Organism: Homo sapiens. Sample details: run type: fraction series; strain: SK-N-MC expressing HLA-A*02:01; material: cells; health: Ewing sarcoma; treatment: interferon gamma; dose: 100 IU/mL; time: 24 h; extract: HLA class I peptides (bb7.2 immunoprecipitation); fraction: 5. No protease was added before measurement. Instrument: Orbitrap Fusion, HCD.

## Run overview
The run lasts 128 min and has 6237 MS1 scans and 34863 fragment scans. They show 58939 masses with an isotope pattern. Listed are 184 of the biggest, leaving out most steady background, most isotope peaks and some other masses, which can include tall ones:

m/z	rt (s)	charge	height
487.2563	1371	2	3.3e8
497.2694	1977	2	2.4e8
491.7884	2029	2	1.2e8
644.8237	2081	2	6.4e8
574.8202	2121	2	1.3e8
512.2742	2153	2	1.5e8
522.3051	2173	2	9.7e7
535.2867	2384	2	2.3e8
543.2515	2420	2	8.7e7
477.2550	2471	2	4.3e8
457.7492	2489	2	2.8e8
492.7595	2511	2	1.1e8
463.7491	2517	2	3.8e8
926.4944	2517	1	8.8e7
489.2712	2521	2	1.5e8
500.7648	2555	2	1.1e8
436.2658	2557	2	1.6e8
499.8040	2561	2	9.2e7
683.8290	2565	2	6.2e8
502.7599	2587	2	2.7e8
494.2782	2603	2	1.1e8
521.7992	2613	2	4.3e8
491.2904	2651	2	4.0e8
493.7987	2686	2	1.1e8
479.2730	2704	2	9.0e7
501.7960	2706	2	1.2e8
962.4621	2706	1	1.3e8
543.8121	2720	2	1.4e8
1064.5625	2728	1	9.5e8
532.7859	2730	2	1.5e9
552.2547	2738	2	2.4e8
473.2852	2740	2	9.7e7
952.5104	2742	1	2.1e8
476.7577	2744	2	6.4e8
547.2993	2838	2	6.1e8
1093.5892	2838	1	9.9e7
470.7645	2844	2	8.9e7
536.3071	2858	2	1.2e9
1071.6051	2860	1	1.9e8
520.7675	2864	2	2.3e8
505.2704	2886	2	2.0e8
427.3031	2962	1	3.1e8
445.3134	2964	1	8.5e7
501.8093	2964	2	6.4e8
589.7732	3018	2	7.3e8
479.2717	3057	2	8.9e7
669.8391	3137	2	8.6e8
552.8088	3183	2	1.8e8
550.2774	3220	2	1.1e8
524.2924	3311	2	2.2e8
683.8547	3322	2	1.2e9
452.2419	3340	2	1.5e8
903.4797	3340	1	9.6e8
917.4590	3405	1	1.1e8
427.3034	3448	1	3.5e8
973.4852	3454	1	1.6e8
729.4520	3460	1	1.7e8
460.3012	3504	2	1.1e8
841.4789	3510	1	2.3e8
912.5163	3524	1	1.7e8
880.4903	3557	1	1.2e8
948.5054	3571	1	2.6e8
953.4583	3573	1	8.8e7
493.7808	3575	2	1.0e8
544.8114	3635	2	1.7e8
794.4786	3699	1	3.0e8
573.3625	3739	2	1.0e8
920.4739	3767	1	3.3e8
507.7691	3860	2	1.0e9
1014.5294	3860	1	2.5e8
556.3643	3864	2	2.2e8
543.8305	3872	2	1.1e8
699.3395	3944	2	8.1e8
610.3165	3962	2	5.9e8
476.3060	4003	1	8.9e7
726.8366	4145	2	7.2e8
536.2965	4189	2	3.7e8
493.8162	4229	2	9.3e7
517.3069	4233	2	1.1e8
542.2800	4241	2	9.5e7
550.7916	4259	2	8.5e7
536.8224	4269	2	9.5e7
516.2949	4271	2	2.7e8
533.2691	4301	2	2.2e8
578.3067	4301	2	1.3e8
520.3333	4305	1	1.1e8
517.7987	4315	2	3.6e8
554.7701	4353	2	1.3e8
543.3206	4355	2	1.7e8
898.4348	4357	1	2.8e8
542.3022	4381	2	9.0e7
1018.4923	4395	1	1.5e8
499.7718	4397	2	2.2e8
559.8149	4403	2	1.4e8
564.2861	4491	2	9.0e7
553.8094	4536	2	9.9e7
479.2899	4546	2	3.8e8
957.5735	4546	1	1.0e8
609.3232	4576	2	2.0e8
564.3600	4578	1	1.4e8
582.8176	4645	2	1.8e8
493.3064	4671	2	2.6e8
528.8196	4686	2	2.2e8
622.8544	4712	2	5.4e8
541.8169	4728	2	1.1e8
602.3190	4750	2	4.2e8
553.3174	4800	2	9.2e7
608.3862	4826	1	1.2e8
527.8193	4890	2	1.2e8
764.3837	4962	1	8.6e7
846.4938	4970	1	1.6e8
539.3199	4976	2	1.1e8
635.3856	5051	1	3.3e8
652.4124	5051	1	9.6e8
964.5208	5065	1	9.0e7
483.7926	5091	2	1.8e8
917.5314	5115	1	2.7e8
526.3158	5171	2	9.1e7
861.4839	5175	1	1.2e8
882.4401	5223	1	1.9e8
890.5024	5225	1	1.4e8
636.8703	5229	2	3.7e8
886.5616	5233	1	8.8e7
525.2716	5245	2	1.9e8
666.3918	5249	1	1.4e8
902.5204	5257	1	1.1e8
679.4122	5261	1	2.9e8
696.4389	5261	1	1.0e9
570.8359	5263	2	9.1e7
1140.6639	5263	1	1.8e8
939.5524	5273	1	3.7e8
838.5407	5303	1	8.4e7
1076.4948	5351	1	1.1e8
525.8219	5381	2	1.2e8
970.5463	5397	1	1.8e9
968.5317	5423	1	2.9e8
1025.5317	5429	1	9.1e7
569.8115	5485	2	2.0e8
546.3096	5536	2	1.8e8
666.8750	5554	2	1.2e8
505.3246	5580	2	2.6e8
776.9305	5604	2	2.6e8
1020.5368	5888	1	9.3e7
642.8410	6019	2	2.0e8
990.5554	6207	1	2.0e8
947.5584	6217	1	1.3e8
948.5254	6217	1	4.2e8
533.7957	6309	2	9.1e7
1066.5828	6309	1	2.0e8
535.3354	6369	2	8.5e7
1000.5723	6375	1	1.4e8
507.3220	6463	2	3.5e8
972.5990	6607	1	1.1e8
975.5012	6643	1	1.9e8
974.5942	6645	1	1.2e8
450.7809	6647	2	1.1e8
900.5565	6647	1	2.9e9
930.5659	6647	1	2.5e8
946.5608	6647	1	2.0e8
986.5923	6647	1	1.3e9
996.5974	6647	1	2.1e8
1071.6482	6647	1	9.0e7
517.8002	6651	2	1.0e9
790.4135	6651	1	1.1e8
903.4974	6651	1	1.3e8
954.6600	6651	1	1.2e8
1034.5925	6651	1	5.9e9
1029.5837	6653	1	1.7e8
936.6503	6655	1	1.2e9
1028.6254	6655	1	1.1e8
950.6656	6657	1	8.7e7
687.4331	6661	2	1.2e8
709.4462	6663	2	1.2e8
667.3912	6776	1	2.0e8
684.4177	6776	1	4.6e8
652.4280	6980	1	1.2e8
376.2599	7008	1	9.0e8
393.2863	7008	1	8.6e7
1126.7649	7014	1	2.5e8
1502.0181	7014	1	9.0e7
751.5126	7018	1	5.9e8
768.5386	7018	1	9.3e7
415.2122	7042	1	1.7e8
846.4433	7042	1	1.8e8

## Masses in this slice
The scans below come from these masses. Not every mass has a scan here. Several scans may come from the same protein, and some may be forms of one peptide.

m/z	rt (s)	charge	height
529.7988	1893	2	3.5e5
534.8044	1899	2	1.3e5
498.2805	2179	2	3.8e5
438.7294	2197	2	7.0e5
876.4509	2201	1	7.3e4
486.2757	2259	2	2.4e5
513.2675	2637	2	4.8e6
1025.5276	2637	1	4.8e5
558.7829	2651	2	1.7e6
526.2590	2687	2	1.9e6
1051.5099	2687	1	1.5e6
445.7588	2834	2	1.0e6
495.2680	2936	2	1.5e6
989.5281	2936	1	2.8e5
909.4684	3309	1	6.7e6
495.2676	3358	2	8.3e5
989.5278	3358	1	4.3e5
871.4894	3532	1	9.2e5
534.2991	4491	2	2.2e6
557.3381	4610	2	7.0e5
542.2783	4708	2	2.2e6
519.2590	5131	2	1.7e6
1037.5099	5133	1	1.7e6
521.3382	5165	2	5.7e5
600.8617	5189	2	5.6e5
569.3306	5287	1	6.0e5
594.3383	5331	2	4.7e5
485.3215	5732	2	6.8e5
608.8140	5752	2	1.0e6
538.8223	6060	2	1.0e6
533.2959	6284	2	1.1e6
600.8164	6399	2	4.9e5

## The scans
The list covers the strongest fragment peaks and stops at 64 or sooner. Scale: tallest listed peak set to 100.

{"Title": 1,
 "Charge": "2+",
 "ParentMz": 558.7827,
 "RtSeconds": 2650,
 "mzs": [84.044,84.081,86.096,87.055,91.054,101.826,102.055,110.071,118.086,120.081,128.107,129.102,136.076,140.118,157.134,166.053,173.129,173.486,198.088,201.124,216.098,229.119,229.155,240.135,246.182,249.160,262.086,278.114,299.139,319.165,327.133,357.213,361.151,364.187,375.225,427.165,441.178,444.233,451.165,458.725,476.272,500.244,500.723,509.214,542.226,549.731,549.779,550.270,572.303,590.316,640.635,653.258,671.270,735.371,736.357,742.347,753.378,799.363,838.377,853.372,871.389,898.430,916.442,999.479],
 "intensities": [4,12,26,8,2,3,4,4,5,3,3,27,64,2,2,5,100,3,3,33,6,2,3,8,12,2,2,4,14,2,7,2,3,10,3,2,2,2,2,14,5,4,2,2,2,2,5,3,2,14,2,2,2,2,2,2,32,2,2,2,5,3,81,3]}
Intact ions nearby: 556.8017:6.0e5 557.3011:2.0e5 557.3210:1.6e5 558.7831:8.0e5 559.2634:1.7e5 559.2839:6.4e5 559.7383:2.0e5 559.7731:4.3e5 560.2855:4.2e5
Marked peaks: {"y1+": 118.086, "y2+": 246.182, "y3+": 375.225, "y4+": 476.272, "y5+": 590.316, "y6+": 753.378, "y7+": 916.442, "y7++": 458.725, "b2+": 201.124, "b3+": 364.187, "b6+": 742.347, "b7+": 871.389, "b8+": 999.479, "b8++": 500.244, "y2-NH3+": 229.155, "y3-H2O+": 357.213, "y5-H2O+": 572.303, "y6-H2O+": 735.371, "y6-NH3+": 736.357, "y7-H2O+": 898.430, "b7-H2O+": 853.372, "a2+": 173.129, "prec-H2O++": 549.779, "prec-NH3++": 550.270, "int(NT-H2O)": 198.088, "int(NT)": 216.098, "int(YN)": 278.114, "int(YY-CO)": 299.139, "int(YY)": 327.133, "int(YYN)": 441.178, "int(YYNT)": 542.226, "imm E-H2O": 84.044, "imm K-NH3": 84.081, "imm L/I": 86.096, "imm N": 87.055, "imm E": 102.055, "imm Y": 136.076}
Best match: SLYYNTEKV
Est. probability: 99%

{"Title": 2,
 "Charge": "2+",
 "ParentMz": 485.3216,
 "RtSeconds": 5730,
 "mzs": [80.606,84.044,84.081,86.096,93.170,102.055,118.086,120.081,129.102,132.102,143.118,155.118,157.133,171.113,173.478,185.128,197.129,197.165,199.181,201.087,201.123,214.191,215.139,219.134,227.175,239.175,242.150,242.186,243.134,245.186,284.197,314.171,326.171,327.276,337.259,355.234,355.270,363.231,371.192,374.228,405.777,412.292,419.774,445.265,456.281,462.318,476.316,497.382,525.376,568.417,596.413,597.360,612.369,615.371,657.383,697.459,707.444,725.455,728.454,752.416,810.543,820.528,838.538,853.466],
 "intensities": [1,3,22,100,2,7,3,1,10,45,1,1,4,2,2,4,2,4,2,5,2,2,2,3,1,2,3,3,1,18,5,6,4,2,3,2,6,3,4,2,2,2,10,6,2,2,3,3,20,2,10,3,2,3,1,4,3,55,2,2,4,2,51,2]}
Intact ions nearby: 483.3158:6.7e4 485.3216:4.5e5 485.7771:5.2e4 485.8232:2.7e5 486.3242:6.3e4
Marked peaks: {"y1+": 132.102, "y2+": 245.186, "y3+": 374.228, "y4+": 445.265, "y6+": 615.371, "y7+": 728.454, "b2+": 242.186, "b3+": 355.270, "b4+": 412.292, "b5+": 525.376, "b6+": 596.413, "b7+": 725.455, "b7++": 363.231, "b8+": 838.538, "b8++": 419.774, "y2-H2O+": 227.175, "y6-H2O+": 597.360, "b3-H2O+": 337.259, "b7-H2O+": 707.444, "b8-H2O+": 820.528, "a2+": 214.191, "a3+": 327.276, "a5+": 497.382, "a6+": 568.417, "a7+": 697.459, "a8+": 810.543, "prec-H2O++": 476.316, "int(LG-CO)": 143.118, "int(LA-CO)": 157.133, "int(LG)": 171.113, "int(LA)": 185.128, "int(AE)": 201.087, "int(EL-CO)": 215.139, "int(GLA)": 242.150, "int(EL)": 243.134, "int(LLG)": 284.197, "int(LAE)": 314.171, "int(LGLA)": 355.234, "int(GLAE)": 371.192, "imm E-H2O": 84.044, "imm K-NH3": 84.081, "imm L/I": 86.096, "imm E": 102.055}
Best match: KLLGLAELL
Est. probability: 99%

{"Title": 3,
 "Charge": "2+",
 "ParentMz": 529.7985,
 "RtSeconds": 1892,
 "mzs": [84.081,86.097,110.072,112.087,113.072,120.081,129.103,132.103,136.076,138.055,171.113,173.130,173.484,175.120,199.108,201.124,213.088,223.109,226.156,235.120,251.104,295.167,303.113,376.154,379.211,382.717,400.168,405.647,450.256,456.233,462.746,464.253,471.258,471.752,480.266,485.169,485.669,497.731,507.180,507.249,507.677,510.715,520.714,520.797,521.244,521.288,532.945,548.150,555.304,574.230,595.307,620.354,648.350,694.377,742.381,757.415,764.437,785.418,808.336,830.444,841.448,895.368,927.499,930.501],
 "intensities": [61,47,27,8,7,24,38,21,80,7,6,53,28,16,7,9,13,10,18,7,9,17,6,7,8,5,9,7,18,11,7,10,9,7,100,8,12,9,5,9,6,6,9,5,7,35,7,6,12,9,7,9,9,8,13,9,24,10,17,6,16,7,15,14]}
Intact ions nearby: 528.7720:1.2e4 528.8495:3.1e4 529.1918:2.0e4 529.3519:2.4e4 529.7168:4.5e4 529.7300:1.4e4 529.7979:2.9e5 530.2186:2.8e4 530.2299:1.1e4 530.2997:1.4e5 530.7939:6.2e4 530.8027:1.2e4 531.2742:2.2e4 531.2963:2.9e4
Marked peaks: {"y1+": 132.103, "y2+": 295.167, "y4+": 507.249, "y8+": 930.501, "b2+": 226.156, "b7+": 764.437, "b7++": 382.717, "b8+": 927.499, "b8++": 464.253, "prec-H2O++": 520.797, "prec-NH3++": 521.288, "int(PDY)": 376.154, "imm K-NH3": 84.081, "imm L/I": 86.097, "imm Y": 136.076}
Best match: KPKPTPDYL
Est. probability: 80%

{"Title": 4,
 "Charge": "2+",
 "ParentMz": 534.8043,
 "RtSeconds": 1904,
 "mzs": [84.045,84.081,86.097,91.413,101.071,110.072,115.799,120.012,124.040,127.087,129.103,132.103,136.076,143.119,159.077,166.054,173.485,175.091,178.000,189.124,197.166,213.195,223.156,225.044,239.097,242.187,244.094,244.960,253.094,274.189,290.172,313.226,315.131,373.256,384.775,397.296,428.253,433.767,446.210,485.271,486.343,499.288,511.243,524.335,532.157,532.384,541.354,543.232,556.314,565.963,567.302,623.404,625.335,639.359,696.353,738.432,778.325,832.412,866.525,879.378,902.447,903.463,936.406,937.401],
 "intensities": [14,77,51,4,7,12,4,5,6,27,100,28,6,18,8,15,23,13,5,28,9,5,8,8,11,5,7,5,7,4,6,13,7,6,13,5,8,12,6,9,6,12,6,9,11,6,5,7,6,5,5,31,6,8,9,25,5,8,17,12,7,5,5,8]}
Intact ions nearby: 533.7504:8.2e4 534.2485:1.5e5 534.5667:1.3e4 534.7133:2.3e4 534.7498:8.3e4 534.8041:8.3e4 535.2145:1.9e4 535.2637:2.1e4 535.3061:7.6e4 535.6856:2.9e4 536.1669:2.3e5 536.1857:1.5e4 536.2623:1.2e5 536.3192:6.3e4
Marked peaks: {"y2+": 274.189, "y3+": 373.256, "y4+": 486.343, "y5+": 623.404, "y6+": 738.432, "y7+": 866.525, "y7++": 433.767, "y8++": 499.288, "b4+": 446.210, "b6+": 696.353, "a2+": 175.091, "imm K-NH3": 84.081, "imm L/I": 86.097, "imm H": 110.072}
Best match: AMKDHIVRV
Est. probability: 99%

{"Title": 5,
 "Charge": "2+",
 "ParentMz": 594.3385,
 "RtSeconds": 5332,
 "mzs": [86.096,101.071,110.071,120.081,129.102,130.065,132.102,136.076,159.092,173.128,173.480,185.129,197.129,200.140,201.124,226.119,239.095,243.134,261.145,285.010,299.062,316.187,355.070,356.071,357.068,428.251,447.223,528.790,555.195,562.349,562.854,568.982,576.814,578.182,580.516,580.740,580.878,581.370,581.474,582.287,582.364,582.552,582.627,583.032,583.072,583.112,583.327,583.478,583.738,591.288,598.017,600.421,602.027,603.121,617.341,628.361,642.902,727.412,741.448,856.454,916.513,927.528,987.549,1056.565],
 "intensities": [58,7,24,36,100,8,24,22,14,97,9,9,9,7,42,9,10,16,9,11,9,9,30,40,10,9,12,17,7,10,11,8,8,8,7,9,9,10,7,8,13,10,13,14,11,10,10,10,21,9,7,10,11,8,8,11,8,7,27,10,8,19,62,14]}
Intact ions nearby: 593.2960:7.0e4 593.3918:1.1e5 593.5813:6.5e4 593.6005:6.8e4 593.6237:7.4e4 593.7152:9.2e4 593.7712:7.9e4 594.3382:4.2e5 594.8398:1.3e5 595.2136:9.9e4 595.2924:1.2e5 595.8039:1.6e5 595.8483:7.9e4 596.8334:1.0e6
Marked peaks: {"y1+": 132.102, "y2+": 261.145, "y3+": 447.223, "y7+": 916.513, "y8+": 987.549, "b2+": 201.124, "b6+": 628.361, "b7+": 741.448, "b8+": 927.528, "b9+": 1056.565, "b9++": 528.790, "y2-H2O+": 243.134, "a2+": 173.128, "int(ADKI)": 428.251, "imm L/I": 86.096, "imm W": 159.092}
Best match: TVADKILWEI
Est. probability: 99%

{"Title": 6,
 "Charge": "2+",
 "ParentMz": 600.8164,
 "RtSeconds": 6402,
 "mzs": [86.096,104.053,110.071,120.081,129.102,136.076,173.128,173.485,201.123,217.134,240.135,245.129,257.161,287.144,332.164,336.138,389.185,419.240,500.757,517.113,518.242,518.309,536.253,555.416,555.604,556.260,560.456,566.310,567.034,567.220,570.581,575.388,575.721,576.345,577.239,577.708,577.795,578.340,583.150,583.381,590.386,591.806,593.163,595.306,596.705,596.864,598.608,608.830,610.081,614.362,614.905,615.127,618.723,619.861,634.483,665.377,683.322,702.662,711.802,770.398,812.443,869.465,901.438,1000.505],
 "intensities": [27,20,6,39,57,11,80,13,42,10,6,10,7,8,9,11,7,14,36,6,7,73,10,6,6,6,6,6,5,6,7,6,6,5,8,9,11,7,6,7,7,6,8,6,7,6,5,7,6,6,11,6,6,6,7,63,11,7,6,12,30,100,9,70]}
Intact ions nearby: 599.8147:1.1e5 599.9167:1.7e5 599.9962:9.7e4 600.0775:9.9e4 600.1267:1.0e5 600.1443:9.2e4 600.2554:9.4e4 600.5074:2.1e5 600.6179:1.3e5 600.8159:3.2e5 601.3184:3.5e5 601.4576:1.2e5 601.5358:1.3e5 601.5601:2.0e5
Marked peaks: {"y4+": 518.309, "y5+": 665.377, "y6+": 812.443, "y7+": 869.465, "y8+": 1000.505, "y8++": 500.757, "b2+": 201.123, "b3+": 332.164, "b4+": 389.185, "b5+": 536.253, "b6+": 683.322, "y2-NH3+": 257.161, "b5-H2O+": 518.242, "a2+": 173.128, "prec-H2O++": 591.806, "int(FP-CO)": 217.134, "int(FP)": 245.129, "int(MGF)": 336.138, "imm L/I": 86.096, "imm M": 104.053, "imm F": 120.081}
Best match: SLMGFFPFRV
Est. probability: 99%

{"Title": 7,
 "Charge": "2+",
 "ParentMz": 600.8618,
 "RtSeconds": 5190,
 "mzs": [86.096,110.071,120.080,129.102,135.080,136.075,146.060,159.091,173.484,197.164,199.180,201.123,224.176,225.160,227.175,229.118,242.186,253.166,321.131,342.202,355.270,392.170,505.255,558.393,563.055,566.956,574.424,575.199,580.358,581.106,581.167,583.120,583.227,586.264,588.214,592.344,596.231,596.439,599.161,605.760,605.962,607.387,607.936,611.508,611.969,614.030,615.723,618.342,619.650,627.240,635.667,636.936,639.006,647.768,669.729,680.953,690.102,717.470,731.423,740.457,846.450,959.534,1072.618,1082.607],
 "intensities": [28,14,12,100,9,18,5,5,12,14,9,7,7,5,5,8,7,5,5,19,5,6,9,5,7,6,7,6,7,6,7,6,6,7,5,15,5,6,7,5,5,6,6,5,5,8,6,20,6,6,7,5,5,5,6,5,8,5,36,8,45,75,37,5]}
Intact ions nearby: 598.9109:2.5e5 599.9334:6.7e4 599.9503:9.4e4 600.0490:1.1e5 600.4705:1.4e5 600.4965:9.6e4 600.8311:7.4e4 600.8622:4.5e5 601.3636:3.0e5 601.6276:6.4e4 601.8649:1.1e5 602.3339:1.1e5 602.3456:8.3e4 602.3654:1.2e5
Marked peaks: {"y3+": 392.170, "y4+": 505.255, "y5+": 618.342, "y6+": 731.423, "y7+": 846.450, "y8+": 959.534, "y9+": 1072.618, "b2+": 242.186, "b3+": 355.270, "b2-H2O+": 224.176, "b2-NH3+": 225.160, "prec-NH3++": 592.344, "int(LID)": 342.202, "imm L/I": 86.096}
Best match: KLIDILLRNC
Est. probability: 99%

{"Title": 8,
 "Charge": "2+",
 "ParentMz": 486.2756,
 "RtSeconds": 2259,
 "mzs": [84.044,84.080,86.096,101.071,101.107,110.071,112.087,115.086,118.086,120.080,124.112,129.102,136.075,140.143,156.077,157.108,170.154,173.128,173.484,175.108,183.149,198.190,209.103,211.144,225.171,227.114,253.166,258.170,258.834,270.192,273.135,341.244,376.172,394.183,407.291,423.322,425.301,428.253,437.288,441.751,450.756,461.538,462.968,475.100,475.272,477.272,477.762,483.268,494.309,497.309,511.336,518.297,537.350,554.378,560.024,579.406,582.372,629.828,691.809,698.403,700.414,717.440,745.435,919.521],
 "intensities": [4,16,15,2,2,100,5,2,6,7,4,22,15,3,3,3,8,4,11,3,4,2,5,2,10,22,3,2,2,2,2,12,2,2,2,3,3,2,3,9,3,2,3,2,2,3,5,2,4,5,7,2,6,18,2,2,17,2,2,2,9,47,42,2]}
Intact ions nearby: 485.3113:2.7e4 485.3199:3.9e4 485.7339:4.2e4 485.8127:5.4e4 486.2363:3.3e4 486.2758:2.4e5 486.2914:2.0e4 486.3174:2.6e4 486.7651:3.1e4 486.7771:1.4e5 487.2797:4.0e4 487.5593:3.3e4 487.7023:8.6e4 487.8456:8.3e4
Marked peaks: {"y2+": 227.114, "b2+": 270.192, "b5+": 511.336, "b6+": 582.372, "b7+": 745.435, "b8++": 441.751, "y2-H2O+": 209.103, "b2-NH3+": 253.166, "b4-NH3+": 437.288, "b5-NH3+": 494.309, "a6+": 554.378, "a7+": 717.440, "prec-H2O++": 477.272, "prec-NH3++": 477.762, "imm L/I": 86.096, "imm H": 110.071, "imm R-NH3": 112.087, "imm Y": 136.075}
Best match: RLLAGAYHA
Est. probability: 85%

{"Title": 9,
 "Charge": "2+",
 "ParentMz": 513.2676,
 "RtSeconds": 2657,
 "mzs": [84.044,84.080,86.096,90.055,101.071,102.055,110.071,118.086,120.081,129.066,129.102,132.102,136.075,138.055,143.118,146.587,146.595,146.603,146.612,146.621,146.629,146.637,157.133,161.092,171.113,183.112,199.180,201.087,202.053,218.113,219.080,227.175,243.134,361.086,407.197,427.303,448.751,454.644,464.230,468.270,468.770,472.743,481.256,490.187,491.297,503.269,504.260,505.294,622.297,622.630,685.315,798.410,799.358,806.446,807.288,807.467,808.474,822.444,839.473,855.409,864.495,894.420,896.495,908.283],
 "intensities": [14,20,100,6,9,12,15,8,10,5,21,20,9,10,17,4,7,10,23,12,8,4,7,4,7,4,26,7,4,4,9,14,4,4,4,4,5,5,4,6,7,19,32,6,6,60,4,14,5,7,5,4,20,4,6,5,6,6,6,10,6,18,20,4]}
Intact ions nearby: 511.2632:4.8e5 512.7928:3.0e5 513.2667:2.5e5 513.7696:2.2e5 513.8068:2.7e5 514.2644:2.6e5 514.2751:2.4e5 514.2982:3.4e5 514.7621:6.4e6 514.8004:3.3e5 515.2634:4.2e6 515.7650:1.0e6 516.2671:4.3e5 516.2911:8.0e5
Marked peaks: {"y1+": 132.102, "y6+": 685.315, "y7+": 799.358, "b2+": 227.175, "a2+": 199.180, "prec-H2O++": 504.260, "imm E-H2O": 84.044, "imm L/I": 86.096, "imm E": 102.055, "imm H": 110.071}
Best match: LLNAEEHSI
Est. probability: 90%

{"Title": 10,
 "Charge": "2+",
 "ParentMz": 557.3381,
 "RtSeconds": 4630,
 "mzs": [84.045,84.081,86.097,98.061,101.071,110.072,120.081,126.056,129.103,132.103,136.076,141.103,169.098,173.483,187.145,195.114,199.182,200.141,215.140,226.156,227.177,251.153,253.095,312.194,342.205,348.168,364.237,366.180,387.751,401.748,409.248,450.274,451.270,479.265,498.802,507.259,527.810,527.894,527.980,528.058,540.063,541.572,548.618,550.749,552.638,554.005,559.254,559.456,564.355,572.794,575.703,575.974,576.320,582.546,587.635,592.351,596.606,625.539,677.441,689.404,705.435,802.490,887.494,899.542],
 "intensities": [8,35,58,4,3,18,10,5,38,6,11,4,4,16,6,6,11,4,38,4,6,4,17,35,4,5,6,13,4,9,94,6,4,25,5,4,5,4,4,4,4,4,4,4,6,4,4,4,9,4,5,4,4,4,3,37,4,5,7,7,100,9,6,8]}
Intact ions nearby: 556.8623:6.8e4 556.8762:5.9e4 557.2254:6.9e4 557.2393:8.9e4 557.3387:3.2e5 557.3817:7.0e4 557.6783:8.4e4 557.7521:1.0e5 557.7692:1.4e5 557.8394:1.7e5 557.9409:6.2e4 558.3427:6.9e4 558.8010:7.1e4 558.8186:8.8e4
Marked peaks: {"y2+": 215.140, "y3+": 312.194, "y4+": 409.248, "b2+": 227.177, "b3+": 364.237, "b4+": 479.265, "b5+": 592.351, "b6+": 705.435, "b7+": 802.490, "b7++": 401.748, "b8+": 899.542, "b8++": 450.274, "b9++": 498.802, "a2+": 199.182, "a4+": 451.270, "a5+": 564.355, "a6+": 677.441, "int(PP)": 195.114, "int(LH)": 251.153, "int(HD)": 253.095, "int(DLI)": 342.205, "int(LHD)": 366.180, "imm L/I": 86.097, "imm H": 110.072}
Best match: ILHDLIPPPV
Est. probability: 99%

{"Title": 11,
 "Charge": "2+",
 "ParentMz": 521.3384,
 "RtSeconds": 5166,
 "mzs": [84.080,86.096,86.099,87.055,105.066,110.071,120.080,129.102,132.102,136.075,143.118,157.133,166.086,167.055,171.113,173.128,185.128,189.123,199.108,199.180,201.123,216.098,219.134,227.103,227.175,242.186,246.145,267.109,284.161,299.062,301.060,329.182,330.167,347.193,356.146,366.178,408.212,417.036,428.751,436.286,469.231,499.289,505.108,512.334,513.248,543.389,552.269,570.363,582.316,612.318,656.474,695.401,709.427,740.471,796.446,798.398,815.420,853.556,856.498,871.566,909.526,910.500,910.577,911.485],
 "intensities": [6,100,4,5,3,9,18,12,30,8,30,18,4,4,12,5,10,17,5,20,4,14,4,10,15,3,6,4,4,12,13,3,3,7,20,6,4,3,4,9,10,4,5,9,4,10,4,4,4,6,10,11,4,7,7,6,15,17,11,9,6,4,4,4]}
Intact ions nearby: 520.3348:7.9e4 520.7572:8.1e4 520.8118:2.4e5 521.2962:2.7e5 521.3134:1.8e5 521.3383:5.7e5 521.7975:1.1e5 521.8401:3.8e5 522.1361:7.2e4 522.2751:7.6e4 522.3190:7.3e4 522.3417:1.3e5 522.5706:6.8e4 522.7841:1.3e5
Marked peaks: {"y1+": 132.102, "y2+": 189.123, "y5+": 543.389, "y6+": 656.474, "y8+": 871.566, "y8++": 436.286, "b2+": 171.113, "b5+": 499.289, "b7+": 740.471, "b8+": 853.556, "b9+": 910.577, "a2+": 143.118, "prec-H2O++": 512.334, "int(LS-CO)": 173.128, "int(LL-CO)": 199.180, "int(LS)": 201.123, "int(SQ)": 216.098, "int(LL)": 227.175, "int(IK)": 242.186, "int(LSQ)": 329.182, "imm K-NH3": 84.080, "imm L/I": 86.096}
Best match: GLSQIKLLGL
Est. probability: 99%

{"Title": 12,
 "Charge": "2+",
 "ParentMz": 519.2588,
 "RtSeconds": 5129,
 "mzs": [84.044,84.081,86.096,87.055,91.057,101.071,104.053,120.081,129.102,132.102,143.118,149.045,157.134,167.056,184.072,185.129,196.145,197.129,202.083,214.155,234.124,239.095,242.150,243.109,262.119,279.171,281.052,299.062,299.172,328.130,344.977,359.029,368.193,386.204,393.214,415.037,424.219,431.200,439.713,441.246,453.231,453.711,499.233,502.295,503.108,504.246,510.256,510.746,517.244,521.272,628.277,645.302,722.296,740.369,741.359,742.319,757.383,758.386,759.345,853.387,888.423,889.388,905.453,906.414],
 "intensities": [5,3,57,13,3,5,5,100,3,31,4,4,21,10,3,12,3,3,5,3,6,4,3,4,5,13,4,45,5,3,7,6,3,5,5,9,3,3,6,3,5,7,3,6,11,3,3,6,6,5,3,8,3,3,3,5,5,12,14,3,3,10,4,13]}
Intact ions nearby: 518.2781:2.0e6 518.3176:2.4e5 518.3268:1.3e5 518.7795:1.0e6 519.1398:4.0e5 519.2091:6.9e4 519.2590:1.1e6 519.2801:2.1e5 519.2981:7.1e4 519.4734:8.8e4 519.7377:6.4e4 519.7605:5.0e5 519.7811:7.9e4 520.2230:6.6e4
Marked peaks: {"y1+": 132.102, "y2+": 279.171, "y3+": 393.214, "y4+": 521.272, "y7+": 853.387, "b2+": 185.129, "b3+": 299.172, "b4+": 386.204, "b5+": 517.244, "b6+": 645.302, "b7+": 759.345, "b8+": 906.414, "y4-NH3+": 504.246, "b4-H2O+": 368.193, "b5-H2O+": 499.233, "b6-NH3+": 628.277, "b7-NH3+": 742.319, "b8-NH3+": 889.388, "a2+": 157.134, "prec-H2O++": 510.256, "prec-NH3++": 510.746, "int(NS-H2O)": 184.072, "int(NS)": 202.083, "int(NF-CO)": 234.124, "int(QN)": 243.109, "int(NF)": 262.119, "imm Q-NH3": 84.044, "imm L/I": 86.096, "imm N": 87.055, "imm Q": 101.071, "imm M": 104.053, "imm F": 120.081}
Best match: ALNSMQNFL
Est. probability: 99%

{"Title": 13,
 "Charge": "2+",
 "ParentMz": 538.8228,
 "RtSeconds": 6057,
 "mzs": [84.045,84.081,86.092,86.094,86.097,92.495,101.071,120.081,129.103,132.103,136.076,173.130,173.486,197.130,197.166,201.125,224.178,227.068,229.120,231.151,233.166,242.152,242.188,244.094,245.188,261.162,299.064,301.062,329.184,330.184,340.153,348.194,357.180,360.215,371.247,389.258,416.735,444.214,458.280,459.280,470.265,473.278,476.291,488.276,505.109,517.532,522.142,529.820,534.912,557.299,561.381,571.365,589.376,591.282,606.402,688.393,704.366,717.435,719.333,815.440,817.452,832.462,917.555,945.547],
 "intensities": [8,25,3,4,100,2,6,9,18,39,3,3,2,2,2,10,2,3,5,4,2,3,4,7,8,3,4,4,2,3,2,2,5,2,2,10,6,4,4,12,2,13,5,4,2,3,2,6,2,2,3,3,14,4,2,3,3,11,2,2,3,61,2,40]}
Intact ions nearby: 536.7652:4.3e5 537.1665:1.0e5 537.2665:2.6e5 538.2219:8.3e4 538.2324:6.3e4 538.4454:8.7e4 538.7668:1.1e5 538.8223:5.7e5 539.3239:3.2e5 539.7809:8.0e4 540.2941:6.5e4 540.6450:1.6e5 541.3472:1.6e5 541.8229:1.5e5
Marked peaks: {"y1+": 132.103, "y2+": 245.188, "y3+": 360.215, "y4+": 488.276, "y6+": 688.393, "b2+": 242.188, "b3+": 389.258, "b4+": 476.291, "b5+": 589.376, "b6+": 717.435, "b7+": 832.462, "b7++": 416.735, "b8+": 945.547, "b8++": 473.278, "y4-H2O+": 470.265, "y7-H2O+": 817.452, "b2-H2O+": 224.178, "b3-H2O+": 371.247, "b4-H2O+": 458.280, "b5-H2O+": 571.365, "b7-NH3+": 815.440, "a5+": 561.381, "a8+": 917.555, "prec-H2O++": 529.820, "int(SL-CO)": 173.130, "int(SL)": 201.125, "int(DL)": 229.120, "int(LF-CO)": 233.166, "int(LQ)": 242.152, "int(QD)": 244.094, "int(LF)": 261.162, "int(SLQ)": 329.184, "int(LFS-H2O)": 330.184, "int(LFS)": 348.194, "int(LQD)": 357.180, "int(SLQD)": 444.214, "imm Q-NH3": 84.045, "imm K-NH3": 84.081, "imm L/I": 86.097, "imm Q": 101.071, "imm F": 120.081}
Best match: KLFSLQDLL
Est. probability: 99%

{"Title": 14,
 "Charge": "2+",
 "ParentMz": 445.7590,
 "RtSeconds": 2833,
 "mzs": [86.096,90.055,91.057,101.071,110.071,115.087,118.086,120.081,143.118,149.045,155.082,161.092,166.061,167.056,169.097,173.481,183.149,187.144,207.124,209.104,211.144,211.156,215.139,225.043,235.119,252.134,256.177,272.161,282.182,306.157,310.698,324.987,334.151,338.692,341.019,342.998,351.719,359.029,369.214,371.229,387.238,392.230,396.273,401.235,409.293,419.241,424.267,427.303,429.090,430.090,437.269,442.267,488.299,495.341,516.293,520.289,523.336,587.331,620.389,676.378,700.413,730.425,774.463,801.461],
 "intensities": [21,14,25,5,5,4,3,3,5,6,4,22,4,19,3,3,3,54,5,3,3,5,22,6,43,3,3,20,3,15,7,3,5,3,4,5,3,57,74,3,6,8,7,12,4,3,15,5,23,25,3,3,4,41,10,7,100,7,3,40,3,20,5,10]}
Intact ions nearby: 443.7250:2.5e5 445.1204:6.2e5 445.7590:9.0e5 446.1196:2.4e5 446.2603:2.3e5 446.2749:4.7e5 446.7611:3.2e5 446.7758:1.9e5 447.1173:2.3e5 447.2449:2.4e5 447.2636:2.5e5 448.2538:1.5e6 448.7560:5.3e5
Marked peaks: {"y1+": 90.055, "y2+": 161.092, "y4+": 371.229, "y5+": 442.267, "y7+": 676.378, "y7++": 338.692, "b2+": 215.139, "b5+": 520.289, "b7+": 730.425, "b8+": 801.461, "b8++": 401.235, "b8-H2O++": 392.230, "a2+": 187.144, "int(APL)": 282.182, "int(PHA)": 306.157, "int(LPHA)": 419.241, "int(PHAPL)": 516.293, "int(PHAPLA)": 587.331, "imm L/I": 86.096, "imm H": 110.071}
Best match: TLPHAPLAA
Est. probability: 99%
Probable second peptide in the scan: RVPAVPPGV (2+), giving y1+ 118.086, b2+ 256.177, y3+ 272.161, y4+ 369.214, b4+ 424.267, b5+ 523.336, b6+ 620.389, b8+ 774.463

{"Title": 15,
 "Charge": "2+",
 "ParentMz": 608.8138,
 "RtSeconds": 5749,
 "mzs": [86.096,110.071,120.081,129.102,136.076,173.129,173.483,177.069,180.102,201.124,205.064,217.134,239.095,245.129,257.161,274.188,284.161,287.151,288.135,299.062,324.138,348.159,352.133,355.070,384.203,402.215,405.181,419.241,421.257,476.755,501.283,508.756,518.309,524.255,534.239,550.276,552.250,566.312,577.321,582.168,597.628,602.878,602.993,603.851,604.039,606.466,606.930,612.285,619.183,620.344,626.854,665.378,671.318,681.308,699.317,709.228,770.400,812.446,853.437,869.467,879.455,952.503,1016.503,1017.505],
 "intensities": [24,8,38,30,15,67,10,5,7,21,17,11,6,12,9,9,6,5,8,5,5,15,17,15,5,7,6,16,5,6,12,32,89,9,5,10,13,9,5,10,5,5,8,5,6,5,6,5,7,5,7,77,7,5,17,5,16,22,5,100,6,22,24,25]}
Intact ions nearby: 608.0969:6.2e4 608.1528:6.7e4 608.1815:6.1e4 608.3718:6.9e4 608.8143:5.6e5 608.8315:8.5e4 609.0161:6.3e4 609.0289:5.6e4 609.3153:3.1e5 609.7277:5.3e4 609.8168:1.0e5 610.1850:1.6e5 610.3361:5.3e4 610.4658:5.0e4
Relative to scan 6, this peptide measures about 15.99 Da heavier. Recurring here: scan 6's b2+, y4+, y5+, y6+ and y7+. Shifted by that mass: that scan's b3+ to 348.159, b4+ to 405.181, b5+ to 552.250, b6+ to 699.317, y8+ to 1016.503.
Marked peaks: {"y2+": 274.188, "y3+": 421.257, "y4+": 518.309, "y5+": 665.378, "y6+": 812.446, "y7+": 869.467, "y8+": 1016.503, "y8++": 508.756, "b2+": 201.124, "b3+": 348.159, "b4+": 405.181, "b5+": 552.250, "b6+": 699.317, "b9++": 550.276, "y2-NH3+": 257.161, "y4-NH3+": 501.283, "y8-CH4SO+": 952.503, "y8-CH4SO++": 476.755, "b3-CH4SO+": 284.161, "b5-H2O+": 534.239, "b6-H2O+": 681.308, "a2+": 173.129, "a5+": 524.255, "a6+": 671.318, "int(M(ox)G-CO)": 177.069, "int(M(ox)G)": 205.064, "int(FP-CO)": 217.134, "int(FP)": 245.129, "int(M(ox)GF)": 352.133, "imm L/I": 86.096, "imm F": 120.081, "y8+ isotope": 1017.505}
Best match: SLM(ox)GFFPFRV
Est. probability: 99%

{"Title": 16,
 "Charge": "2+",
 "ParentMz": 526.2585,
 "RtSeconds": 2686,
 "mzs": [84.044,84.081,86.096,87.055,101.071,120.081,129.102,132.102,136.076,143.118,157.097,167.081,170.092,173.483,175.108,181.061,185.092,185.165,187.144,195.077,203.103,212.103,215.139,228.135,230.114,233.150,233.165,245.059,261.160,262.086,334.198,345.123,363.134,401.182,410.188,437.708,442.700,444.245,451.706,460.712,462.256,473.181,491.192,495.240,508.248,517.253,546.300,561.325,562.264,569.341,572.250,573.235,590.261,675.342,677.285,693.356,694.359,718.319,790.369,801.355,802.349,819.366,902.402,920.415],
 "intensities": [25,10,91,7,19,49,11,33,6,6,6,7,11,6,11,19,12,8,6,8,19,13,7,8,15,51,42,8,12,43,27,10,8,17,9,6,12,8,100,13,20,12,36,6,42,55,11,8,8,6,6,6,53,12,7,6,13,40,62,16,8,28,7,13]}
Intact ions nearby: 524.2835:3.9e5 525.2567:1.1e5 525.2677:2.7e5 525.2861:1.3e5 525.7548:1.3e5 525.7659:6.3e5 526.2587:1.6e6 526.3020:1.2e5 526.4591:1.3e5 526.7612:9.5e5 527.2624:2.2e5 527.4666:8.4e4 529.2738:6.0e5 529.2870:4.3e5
Marked peaks: {"y1+": 132.102, "y2+": 233.150, "y3+": 334.198, "y4+": 462.256, "y5+": 561.325, "b2+": 262.086, "b3+": 363.134, "b4+": 491.192, "b5+": 590.261, "b6+": 718.319, "b7+": 819.366, "b8+": 920.415, "y2-H2O+": 215.139, "y4-H2O+": 444.245, "b2-NH3+": 245.059, "b3-H2O+": 345.123, "b4-H2O+": 473.181, "b5-H2O+": 572.250, "b5-NH3+": 573.235, "b7-H2O+": 801.355, "b8-H2O+": 902.402, "a1+": 87.055, "a5+": 562.264, "prec-H2O++": 517.253, "int(TT-CO)": 175.108, "int(TT-H2O)": 185.092, "int(TT)": 203.103, "int(TQ-H2O)": 212.103, "int(QV)": 228.135, "int(TQ)": 230.114, "imm Q-NH3": 84.044, "imm L/I": 86.096, "imm Q": 101.071}
Best match: NM(ox)TQVQTTL
Est. probability: 99%

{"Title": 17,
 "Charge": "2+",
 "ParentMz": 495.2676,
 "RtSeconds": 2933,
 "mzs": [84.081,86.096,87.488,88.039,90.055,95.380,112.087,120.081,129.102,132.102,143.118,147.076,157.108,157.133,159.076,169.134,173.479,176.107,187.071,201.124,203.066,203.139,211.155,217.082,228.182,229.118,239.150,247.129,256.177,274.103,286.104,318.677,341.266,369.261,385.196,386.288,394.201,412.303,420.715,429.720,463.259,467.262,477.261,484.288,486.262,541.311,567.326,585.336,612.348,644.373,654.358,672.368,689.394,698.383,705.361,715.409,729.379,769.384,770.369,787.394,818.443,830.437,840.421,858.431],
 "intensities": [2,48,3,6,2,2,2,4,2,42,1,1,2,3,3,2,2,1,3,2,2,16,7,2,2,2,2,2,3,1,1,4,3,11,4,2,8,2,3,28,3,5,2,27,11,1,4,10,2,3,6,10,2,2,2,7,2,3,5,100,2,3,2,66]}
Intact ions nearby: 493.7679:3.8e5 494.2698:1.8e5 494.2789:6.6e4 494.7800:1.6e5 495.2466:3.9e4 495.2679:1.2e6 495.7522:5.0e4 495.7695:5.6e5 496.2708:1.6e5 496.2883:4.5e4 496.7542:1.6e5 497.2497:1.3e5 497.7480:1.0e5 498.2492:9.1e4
Marked peaks: {"y1+": 132.102, "y2+": 203.139, "b2+": 256.177, "b3+": 369.261, "b4+": 484.288, "b5+": 585.336, "b6+": 672.368, "b7+": 787.394, "b7++": 394.201, "b8+": 858.431, "b8++": 429.720, "b2-NH3+": 239.150, "b4-NH3+": 467.262, "b5-H2O+": 567.326, "b6-H2O+": 654.358, "b7-H2O+": 769.384, "b7-NH3+": 770.369, "b7-H2O++": 385.196, "b8-H2O+": 840.421, "b8-H2O++": 420.715, "a2+": 228.182, "a3+": 341.266, "a6+": 644.373, "a8+": 830.437, "prec-H2O++": 486.262, "int(DA-CO)": 159.076, "int(DA)": 187.071, "int(LD-CO)": 201.124, "int(SD)": 203.066, "int(DT)": 217.082, "int(LD)": 229.118, "int(SDA)": 274.103, "imm L/I": 86.096, "imm D": 88.039, "imm R-NH3": 112.087}
Best match: RVLDTSDAL
Est. probability: 95%

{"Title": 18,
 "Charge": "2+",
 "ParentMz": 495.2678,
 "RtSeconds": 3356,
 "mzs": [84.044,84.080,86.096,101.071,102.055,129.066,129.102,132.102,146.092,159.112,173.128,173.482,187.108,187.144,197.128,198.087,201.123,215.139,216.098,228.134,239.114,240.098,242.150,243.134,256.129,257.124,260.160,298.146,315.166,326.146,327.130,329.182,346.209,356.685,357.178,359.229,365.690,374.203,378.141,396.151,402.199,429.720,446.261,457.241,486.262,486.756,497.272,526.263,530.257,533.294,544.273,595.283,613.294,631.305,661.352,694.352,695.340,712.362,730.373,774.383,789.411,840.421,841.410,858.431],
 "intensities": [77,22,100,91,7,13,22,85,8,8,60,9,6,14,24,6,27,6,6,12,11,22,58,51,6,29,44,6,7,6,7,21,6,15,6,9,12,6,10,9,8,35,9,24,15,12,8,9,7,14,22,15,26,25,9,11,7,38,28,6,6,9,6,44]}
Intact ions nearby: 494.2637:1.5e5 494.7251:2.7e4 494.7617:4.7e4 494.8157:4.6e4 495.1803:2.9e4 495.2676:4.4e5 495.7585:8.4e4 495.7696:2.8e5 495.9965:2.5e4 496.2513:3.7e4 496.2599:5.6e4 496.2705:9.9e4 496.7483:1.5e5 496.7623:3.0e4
Marked peaks: {"y1+": 132.102, "y2+": 260.160, "y3+": 359.229, "y4+": 446.261, "y5+": 533.294, "y6+": 661.352, "y7+": 789.411, "b2+": 201.123, "b3+": 329.182, "b4+": 457.241, "b5+": 544.273, "b6+": 631.305, "b7+": 730.373, "b8+": 858.431, "y2-H2O+": 242.150, "y2-NH3+": 243.134, "b5-H2O+": 526.263, "b6-H2O+": 613.294, "b7-H2O+": 712.362, "b8-H2O+": 840.421, "b8-NH3+": 841.410, "a2+": 173.128, "prec-H2O++": 486.262, "prec-NH3++": 486.756, "int(SV-CO)": 159.112, "int(SV)": 187.108, "int(QS-H2O)": 198.087, "int(QS)": 216.098, "int(VQ)": 228.134, "int(QQ)": 257.124, "int(SVQ)": 315.166, "int(QSSV)": 402.199, "imm Q-NH3": 84.044, "imm L/I": 86.096, "imm Q": 101.071}
Best match: SLQQSSVQL
Est. probability: 99%

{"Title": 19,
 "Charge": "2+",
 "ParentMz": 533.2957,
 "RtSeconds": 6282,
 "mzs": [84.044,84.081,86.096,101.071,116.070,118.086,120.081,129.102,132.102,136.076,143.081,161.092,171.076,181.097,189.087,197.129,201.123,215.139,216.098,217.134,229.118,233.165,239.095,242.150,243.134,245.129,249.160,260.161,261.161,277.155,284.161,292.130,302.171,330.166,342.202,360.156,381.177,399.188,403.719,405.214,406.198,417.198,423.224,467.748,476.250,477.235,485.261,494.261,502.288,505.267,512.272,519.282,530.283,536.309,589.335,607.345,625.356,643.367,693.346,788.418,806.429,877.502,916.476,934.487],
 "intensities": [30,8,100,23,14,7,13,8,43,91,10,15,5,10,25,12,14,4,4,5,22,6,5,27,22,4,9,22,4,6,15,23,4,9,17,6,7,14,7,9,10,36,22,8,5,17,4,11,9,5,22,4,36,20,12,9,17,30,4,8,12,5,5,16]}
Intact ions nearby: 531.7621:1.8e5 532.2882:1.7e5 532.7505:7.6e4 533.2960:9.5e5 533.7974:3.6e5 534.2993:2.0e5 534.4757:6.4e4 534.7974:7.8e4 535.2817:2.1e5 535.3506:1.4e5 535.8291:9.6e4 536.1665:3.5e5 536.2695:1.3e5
Marked peaks: {"y1+": 132.102, "y2+": 260.161, "y3+": 423.224, "y4+": 536.309, "y7+": 877.502, "b2+": 189.087, "b3+": 302.171, "b4+": 417.198, "b5+": 530.283, "b6+": 643.367, "b7+": 806.429, "b8+": 934.487, "y2-H2O+": 242.150, "y2-NH3+": 243.134, "y3-H2O+": 405.214, "y3-NH3+": 406.198, "y4-NH3+": 519.282, "b2-H2O+": 171.076, "b3-H2O+": 284.161, "b4-H2O+": 399.188, "b5-H2O+": 512.272, "b6-H2O+": 625.356, "b7-H2O+": 788.418, "b8-H2O+": 916.476, "a2+": 161.092, "a5+": 502.288, "int(TI-H2O)": 197.129, "int(ID-CO)": 201.123, "int(TI)": 215.139, "int(ID)": 229.118, "int(LY-CO)": 249.160, "int(LY)": 277.155, "int(YQ)": 292.130, "int(TID)": 330.166, "int(IDI)": 342.202, "int(DILY)": 505.267, "imm Q-NH3": 84.044, "imm L/I": 86.096, "imm Q": 101.071, "imm Y": 136.076}
Best match: STIDILYQL
Est. probability: 99%

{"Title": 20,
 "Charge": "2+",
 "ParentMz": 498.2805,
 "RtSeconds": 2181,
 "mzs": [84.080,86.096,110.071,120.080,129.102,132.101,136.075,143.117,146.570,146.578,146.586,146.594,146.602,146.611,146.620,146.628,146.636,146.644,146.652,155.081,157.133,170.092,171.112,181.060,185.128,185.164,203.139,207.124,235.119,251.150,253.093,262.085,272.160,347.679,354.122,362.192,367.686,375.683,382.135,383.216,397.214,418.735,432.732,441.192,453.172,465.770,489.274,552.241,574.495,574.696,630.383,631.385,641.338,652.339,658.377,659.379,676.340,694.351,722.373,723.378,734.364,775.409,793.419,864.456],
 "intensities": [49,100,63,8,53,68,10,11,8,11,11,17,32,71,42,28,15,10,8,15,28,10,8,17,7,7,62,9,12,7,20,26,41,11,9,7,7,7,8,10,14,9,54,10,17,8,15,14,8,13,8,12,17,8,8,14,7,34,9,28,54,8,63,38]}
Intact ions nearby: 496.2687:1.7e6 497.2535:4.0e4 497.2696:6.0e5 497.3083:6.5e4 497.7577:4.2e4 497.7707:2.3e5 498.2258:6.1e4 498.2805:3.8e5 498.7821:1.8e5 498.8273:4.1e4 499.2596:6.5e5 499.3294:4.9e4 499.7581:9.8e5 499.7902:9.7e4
Marked peaks: {"y1+": 132.101, "y2+": 203.139, "b6+": 694.351, "b6++": 347.679, "b7+": 793.419, "b7++": 397.214, "b8+": 864.456, "b8++": 432.732, "y2-H2O+": 185.128, "b6-H2O+": 676.340, "b7-H2O+": 775.409, "prec-H2O++": 489.274, "int(HDE)": 382.135, "int(HDEA)": 453.172, "imm K-NH3": 84.080, "imm L/I": 86.096, "imm H": 110.071}
Best match: KLHDEAVAI
Est. probability: 55%

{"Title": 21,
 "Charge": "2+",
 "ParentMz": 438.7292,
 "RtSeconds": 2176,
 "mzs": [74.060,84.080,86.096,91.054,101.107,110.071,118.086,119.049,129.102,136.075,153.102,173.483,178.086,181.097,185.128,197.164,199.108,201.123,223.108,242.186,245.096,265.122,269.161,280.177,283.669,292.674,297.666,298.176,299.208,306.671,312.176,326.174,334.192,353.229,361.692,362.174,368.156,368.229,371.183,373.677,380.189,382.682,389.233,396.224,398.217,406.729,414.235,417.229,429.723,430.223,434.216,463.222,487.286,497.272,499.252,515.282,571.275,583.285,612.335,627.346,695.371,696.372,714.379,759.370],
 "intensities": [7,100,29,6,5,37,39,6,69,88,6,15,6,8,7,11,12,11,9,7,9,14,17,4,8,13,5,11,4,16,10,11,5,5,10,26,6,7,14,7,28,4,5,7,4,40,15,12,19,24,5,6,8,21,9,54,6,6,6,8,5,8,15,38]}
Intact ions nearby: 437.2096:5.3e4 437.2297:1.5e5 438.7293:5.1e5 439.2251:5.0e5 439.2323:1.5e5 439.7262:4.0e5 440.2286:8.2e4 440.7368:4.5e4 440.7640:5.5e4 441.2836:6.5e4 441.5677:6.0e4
Marked peaks: {"y1+": 118.086, "y2+": 265.122, "y3+": 362.174, "y4+": 463.222, "b2+": 242.186, "b3+": 299.208, "b4+": 414.235, "b5+": 515.282, "b6+": 612.335, "b6++": 306.671, "b7+": 759.370, "b7++": 380.189, "y2-CH4SO+": 201.123, "y3-CH4SO+": 298.176, "y6-CH4SO+": 571.275, "b4-H2O+": 396.224, "b4-NH3++": 199.108, "b5-H2O+": 497.272, "b6-H2O++": 297.666, "b7-CH4SO+": 695.371, "b7-H2O++": 371.183, "a1+": 101.107, "a5+": 487.286, "prec-CH4SO++": 406.729, "prec-H2O++": 429.723, "imm T": 74.060, "imm K-NH3": 84.080, "imm L/I": 86.096}
Best match: KIGDTPM(ox)V
Est. probability: 99%

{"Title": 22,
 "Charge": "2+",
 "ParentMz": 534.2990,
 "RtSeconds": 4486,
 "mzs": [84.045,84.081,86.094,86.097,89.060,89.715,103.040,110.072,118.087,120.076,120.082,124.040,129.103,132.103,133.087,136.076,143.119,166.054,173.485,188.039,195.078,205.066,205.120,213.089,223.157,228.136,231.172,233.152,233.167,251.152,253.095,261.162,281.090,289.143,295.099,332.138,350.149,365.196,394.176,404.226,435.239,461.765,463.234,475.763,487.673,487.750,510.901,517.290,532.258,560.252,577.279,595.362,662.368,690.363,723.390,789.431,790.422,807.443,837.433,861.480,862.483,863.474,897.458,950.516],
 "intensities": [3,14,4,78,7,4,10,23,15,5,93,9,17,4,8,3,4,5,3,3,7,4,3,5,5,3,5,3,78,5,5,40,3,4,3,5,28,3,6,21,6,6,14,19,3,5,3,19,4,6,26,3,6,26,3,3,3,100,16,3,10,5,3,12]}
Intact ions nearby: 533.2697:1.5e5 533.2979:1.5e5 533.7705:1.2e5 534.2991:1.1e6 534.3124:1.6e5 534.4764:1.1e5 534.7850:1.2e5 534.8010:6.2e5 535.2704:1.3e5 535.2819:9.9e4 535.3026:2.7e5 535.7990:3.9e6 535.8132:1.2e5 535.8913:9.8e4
Marked peaks: {"y1+": 118.087, "y2+": 231.172, "y5+": 595.362, "y7+": 807.443, "y7++": 404.226, "b2+": 261.162, "b6+": 723.390, "b7+": 837.433, "b8+": 950.516, "b8++": 475.763, "y7-H2O+": 789.431, "y7-NH3+": 790.422, "a2+": 233.167, "int(PD)": 213.089, "int(HI-CO)": 223.157, "int(IN)": 228.136, "int(HI)": 251.152, "int(DH)": 253.095, "int(PDH)": 350.149, "int(HIN)": 365.196, "int(LPDH)": 463.234, "int(PDHIN)": 577.279, "int(PDHINI)": 690.363, "imm L/I": 86.097, "imm H": 110.072, "imm F": 120.082}
Best match: FLPDHINIV
Est. probability: 99%

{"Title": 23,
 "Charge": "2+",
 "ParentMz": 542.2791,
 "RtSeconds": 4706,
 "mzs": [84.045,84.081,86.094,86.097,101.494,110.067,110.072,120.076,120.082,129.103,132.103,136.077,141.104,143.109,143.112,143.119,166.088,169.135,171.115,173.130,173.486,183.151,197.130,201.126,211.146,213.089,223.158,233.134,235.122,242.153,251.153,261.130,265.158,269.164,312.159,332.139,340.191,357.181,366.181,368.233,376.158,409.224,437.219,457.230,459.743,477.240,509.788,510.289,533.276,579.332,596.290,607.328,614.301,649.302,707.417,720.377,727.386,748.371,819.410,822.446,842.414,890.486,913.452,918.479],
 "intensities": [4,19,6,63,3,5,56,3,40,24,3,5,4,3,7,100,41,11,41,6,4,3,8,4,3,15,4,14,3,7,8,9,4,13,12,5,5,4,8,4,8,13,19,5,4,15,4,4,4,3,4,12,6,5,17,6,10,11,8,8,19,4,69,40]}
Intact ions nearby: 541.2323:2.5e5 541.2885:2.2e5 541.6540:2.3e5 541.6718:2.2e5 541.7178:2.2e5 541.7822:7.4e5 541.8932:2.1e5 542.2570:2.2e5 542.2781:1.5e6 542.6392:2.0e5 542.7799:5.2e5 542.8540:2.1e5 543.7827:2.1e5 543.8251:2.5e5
Marked peaks: {"y1+": 166.088, "y2+": 265.158, "y4+": 477.240, "y5+": 614.301, "y6+": 727.386, "y7+": 842.414, "y8+": 913.452, "y8++": 457.230, "b2+": 171.115, "b3+": 242.153, "b4+": 357.181, "b6+": 607.328, "b8+": 819.410, "b9+": 918.479, "b9++": 459.743, "y5-H2O+": 596.290, "a2+": 143.119, "a6+": 579.332, "a9+": 890.486, "prec-H2O++": 533.276, "int(PD)": 213.089, "int(LH-CO)": 223.158, "int(HP)": 235.122, "int(LH)": 251.153, "int(PDV)": 312.159, "int(DLH)": 366.181, "int(ADLH)": 437.219, "imm L/I": 86.097, "imm H": 110.072, "imm F": 120.082}
Best match: GLADLHPDVF
Est. probability: 99%

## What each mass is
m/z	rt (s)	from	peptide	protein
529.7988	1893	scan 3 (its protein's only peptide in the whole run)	KPKPTPDYL (uncertain)	QKI, if the peptide is right (rests on one peptide)
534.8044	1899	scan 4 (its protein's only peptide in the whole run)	AMKDHIVRV	NBEA (rests on one peptide)
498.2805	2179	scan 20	KLHDEAVAI (uncertain)	NBAS, if the peptide is right
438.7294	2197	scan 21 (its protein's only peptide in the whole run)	KIGDTPM(ox)V	CBS (rests on one peptide)
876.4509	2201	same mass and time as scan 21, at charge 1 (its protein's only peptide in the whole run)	KIGDTPM(ox)V	CBS (rests on one peptide)
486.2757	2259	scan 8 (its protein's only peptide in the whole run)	RLLAGAYHA	DUSP1 (rests on one peptide)
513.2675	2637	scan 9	LLNAEEHSI	NUDCD1
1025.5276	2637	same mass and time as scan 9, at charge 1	LLNAEEHSI	NUDCD1
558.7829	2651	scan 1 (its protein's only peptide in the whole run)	SLYYNTEKV	NAA16 (rests on one peptide)
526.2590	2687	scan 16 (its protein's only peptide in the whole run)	NM(ox)TQVQTTL	CNN3 (rests on one peptide)
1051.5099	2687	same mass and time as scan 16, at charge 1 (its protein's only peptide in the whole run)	NM(ox)TQVQTTL	CNN3 (rests on one peptide)
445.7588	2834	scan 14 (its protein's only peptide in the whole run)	TLPHAPLAA	ITPRIPL1 (rests on one peptide)
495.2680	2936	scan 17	RVLDTSDAL	BIRC6
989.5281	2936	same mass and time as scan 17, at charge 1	RVLDTSDAL	BIRC6
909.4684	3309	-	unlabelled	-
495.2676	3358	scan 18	SLQQSSVQL	BIRC6
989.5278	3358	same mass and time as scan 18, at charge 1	SLQQSSVQL	BIRC6
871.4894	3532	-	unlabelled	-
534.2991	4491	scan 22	FLPDHINIV	NUDCD1
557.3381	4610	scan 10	ILHDLIPPPV	BIRC6
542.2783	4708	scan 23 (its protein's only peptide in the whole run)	GLADLHPDVF	MRPL4 (rests on one peptide)
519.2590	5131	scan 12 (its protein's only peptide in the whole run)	ALNSMQNFL	PPME1 (rests on one peptide)
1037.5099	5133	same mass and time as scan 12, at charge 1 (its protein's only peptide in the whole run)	ALNSMQNFL	PPME1 (rests on one peptide)
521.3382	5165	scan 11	GLSQIKLLGL	BIRC6
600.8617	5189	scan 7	KLIDILLRNC	BIRC6
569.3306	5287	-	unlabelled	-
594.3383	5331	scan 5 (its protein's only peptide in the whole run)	TVADKILWEI	TPRA1 (rests on one peptide)
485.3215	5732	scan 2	KLLGLAELL	NBAS
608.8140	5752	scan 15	SLM(ox)GFFPFRV	ICE2
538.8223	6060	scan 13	KLFSLQDLL	ICE2
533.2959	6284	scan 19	STIDILYQL	BIRC6
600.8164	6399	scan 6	SLMGFFPFRV	ICE2

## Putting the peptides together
- Scans 6, 13 and 15: 2 peptides of Little elongation complex subunit 2 (ICE2, Q659A1). These scans cover residues 200-209 and 733-741 of its 982 residues.
- Scans 7, 10, 11, 17, 18 and 19: 6 peptides of Dual E2 ubiquitin-conjugating enzyme/E3 ubiquitin-protein ligase BIRC6 (BIRC6, Q9NR09). These scans cover residues 1843-1852, 2448-2456, 3087-3095, 3292-3301, 3395-3404 and 3430-3438 of its 4857 residues.
- Scans 9 and 22: 2 peptides of NudC domain-containing protein 1 (NUDCD1, Q96RS6). These scans cover residues 172-180 and 306-314 of its 583 residues.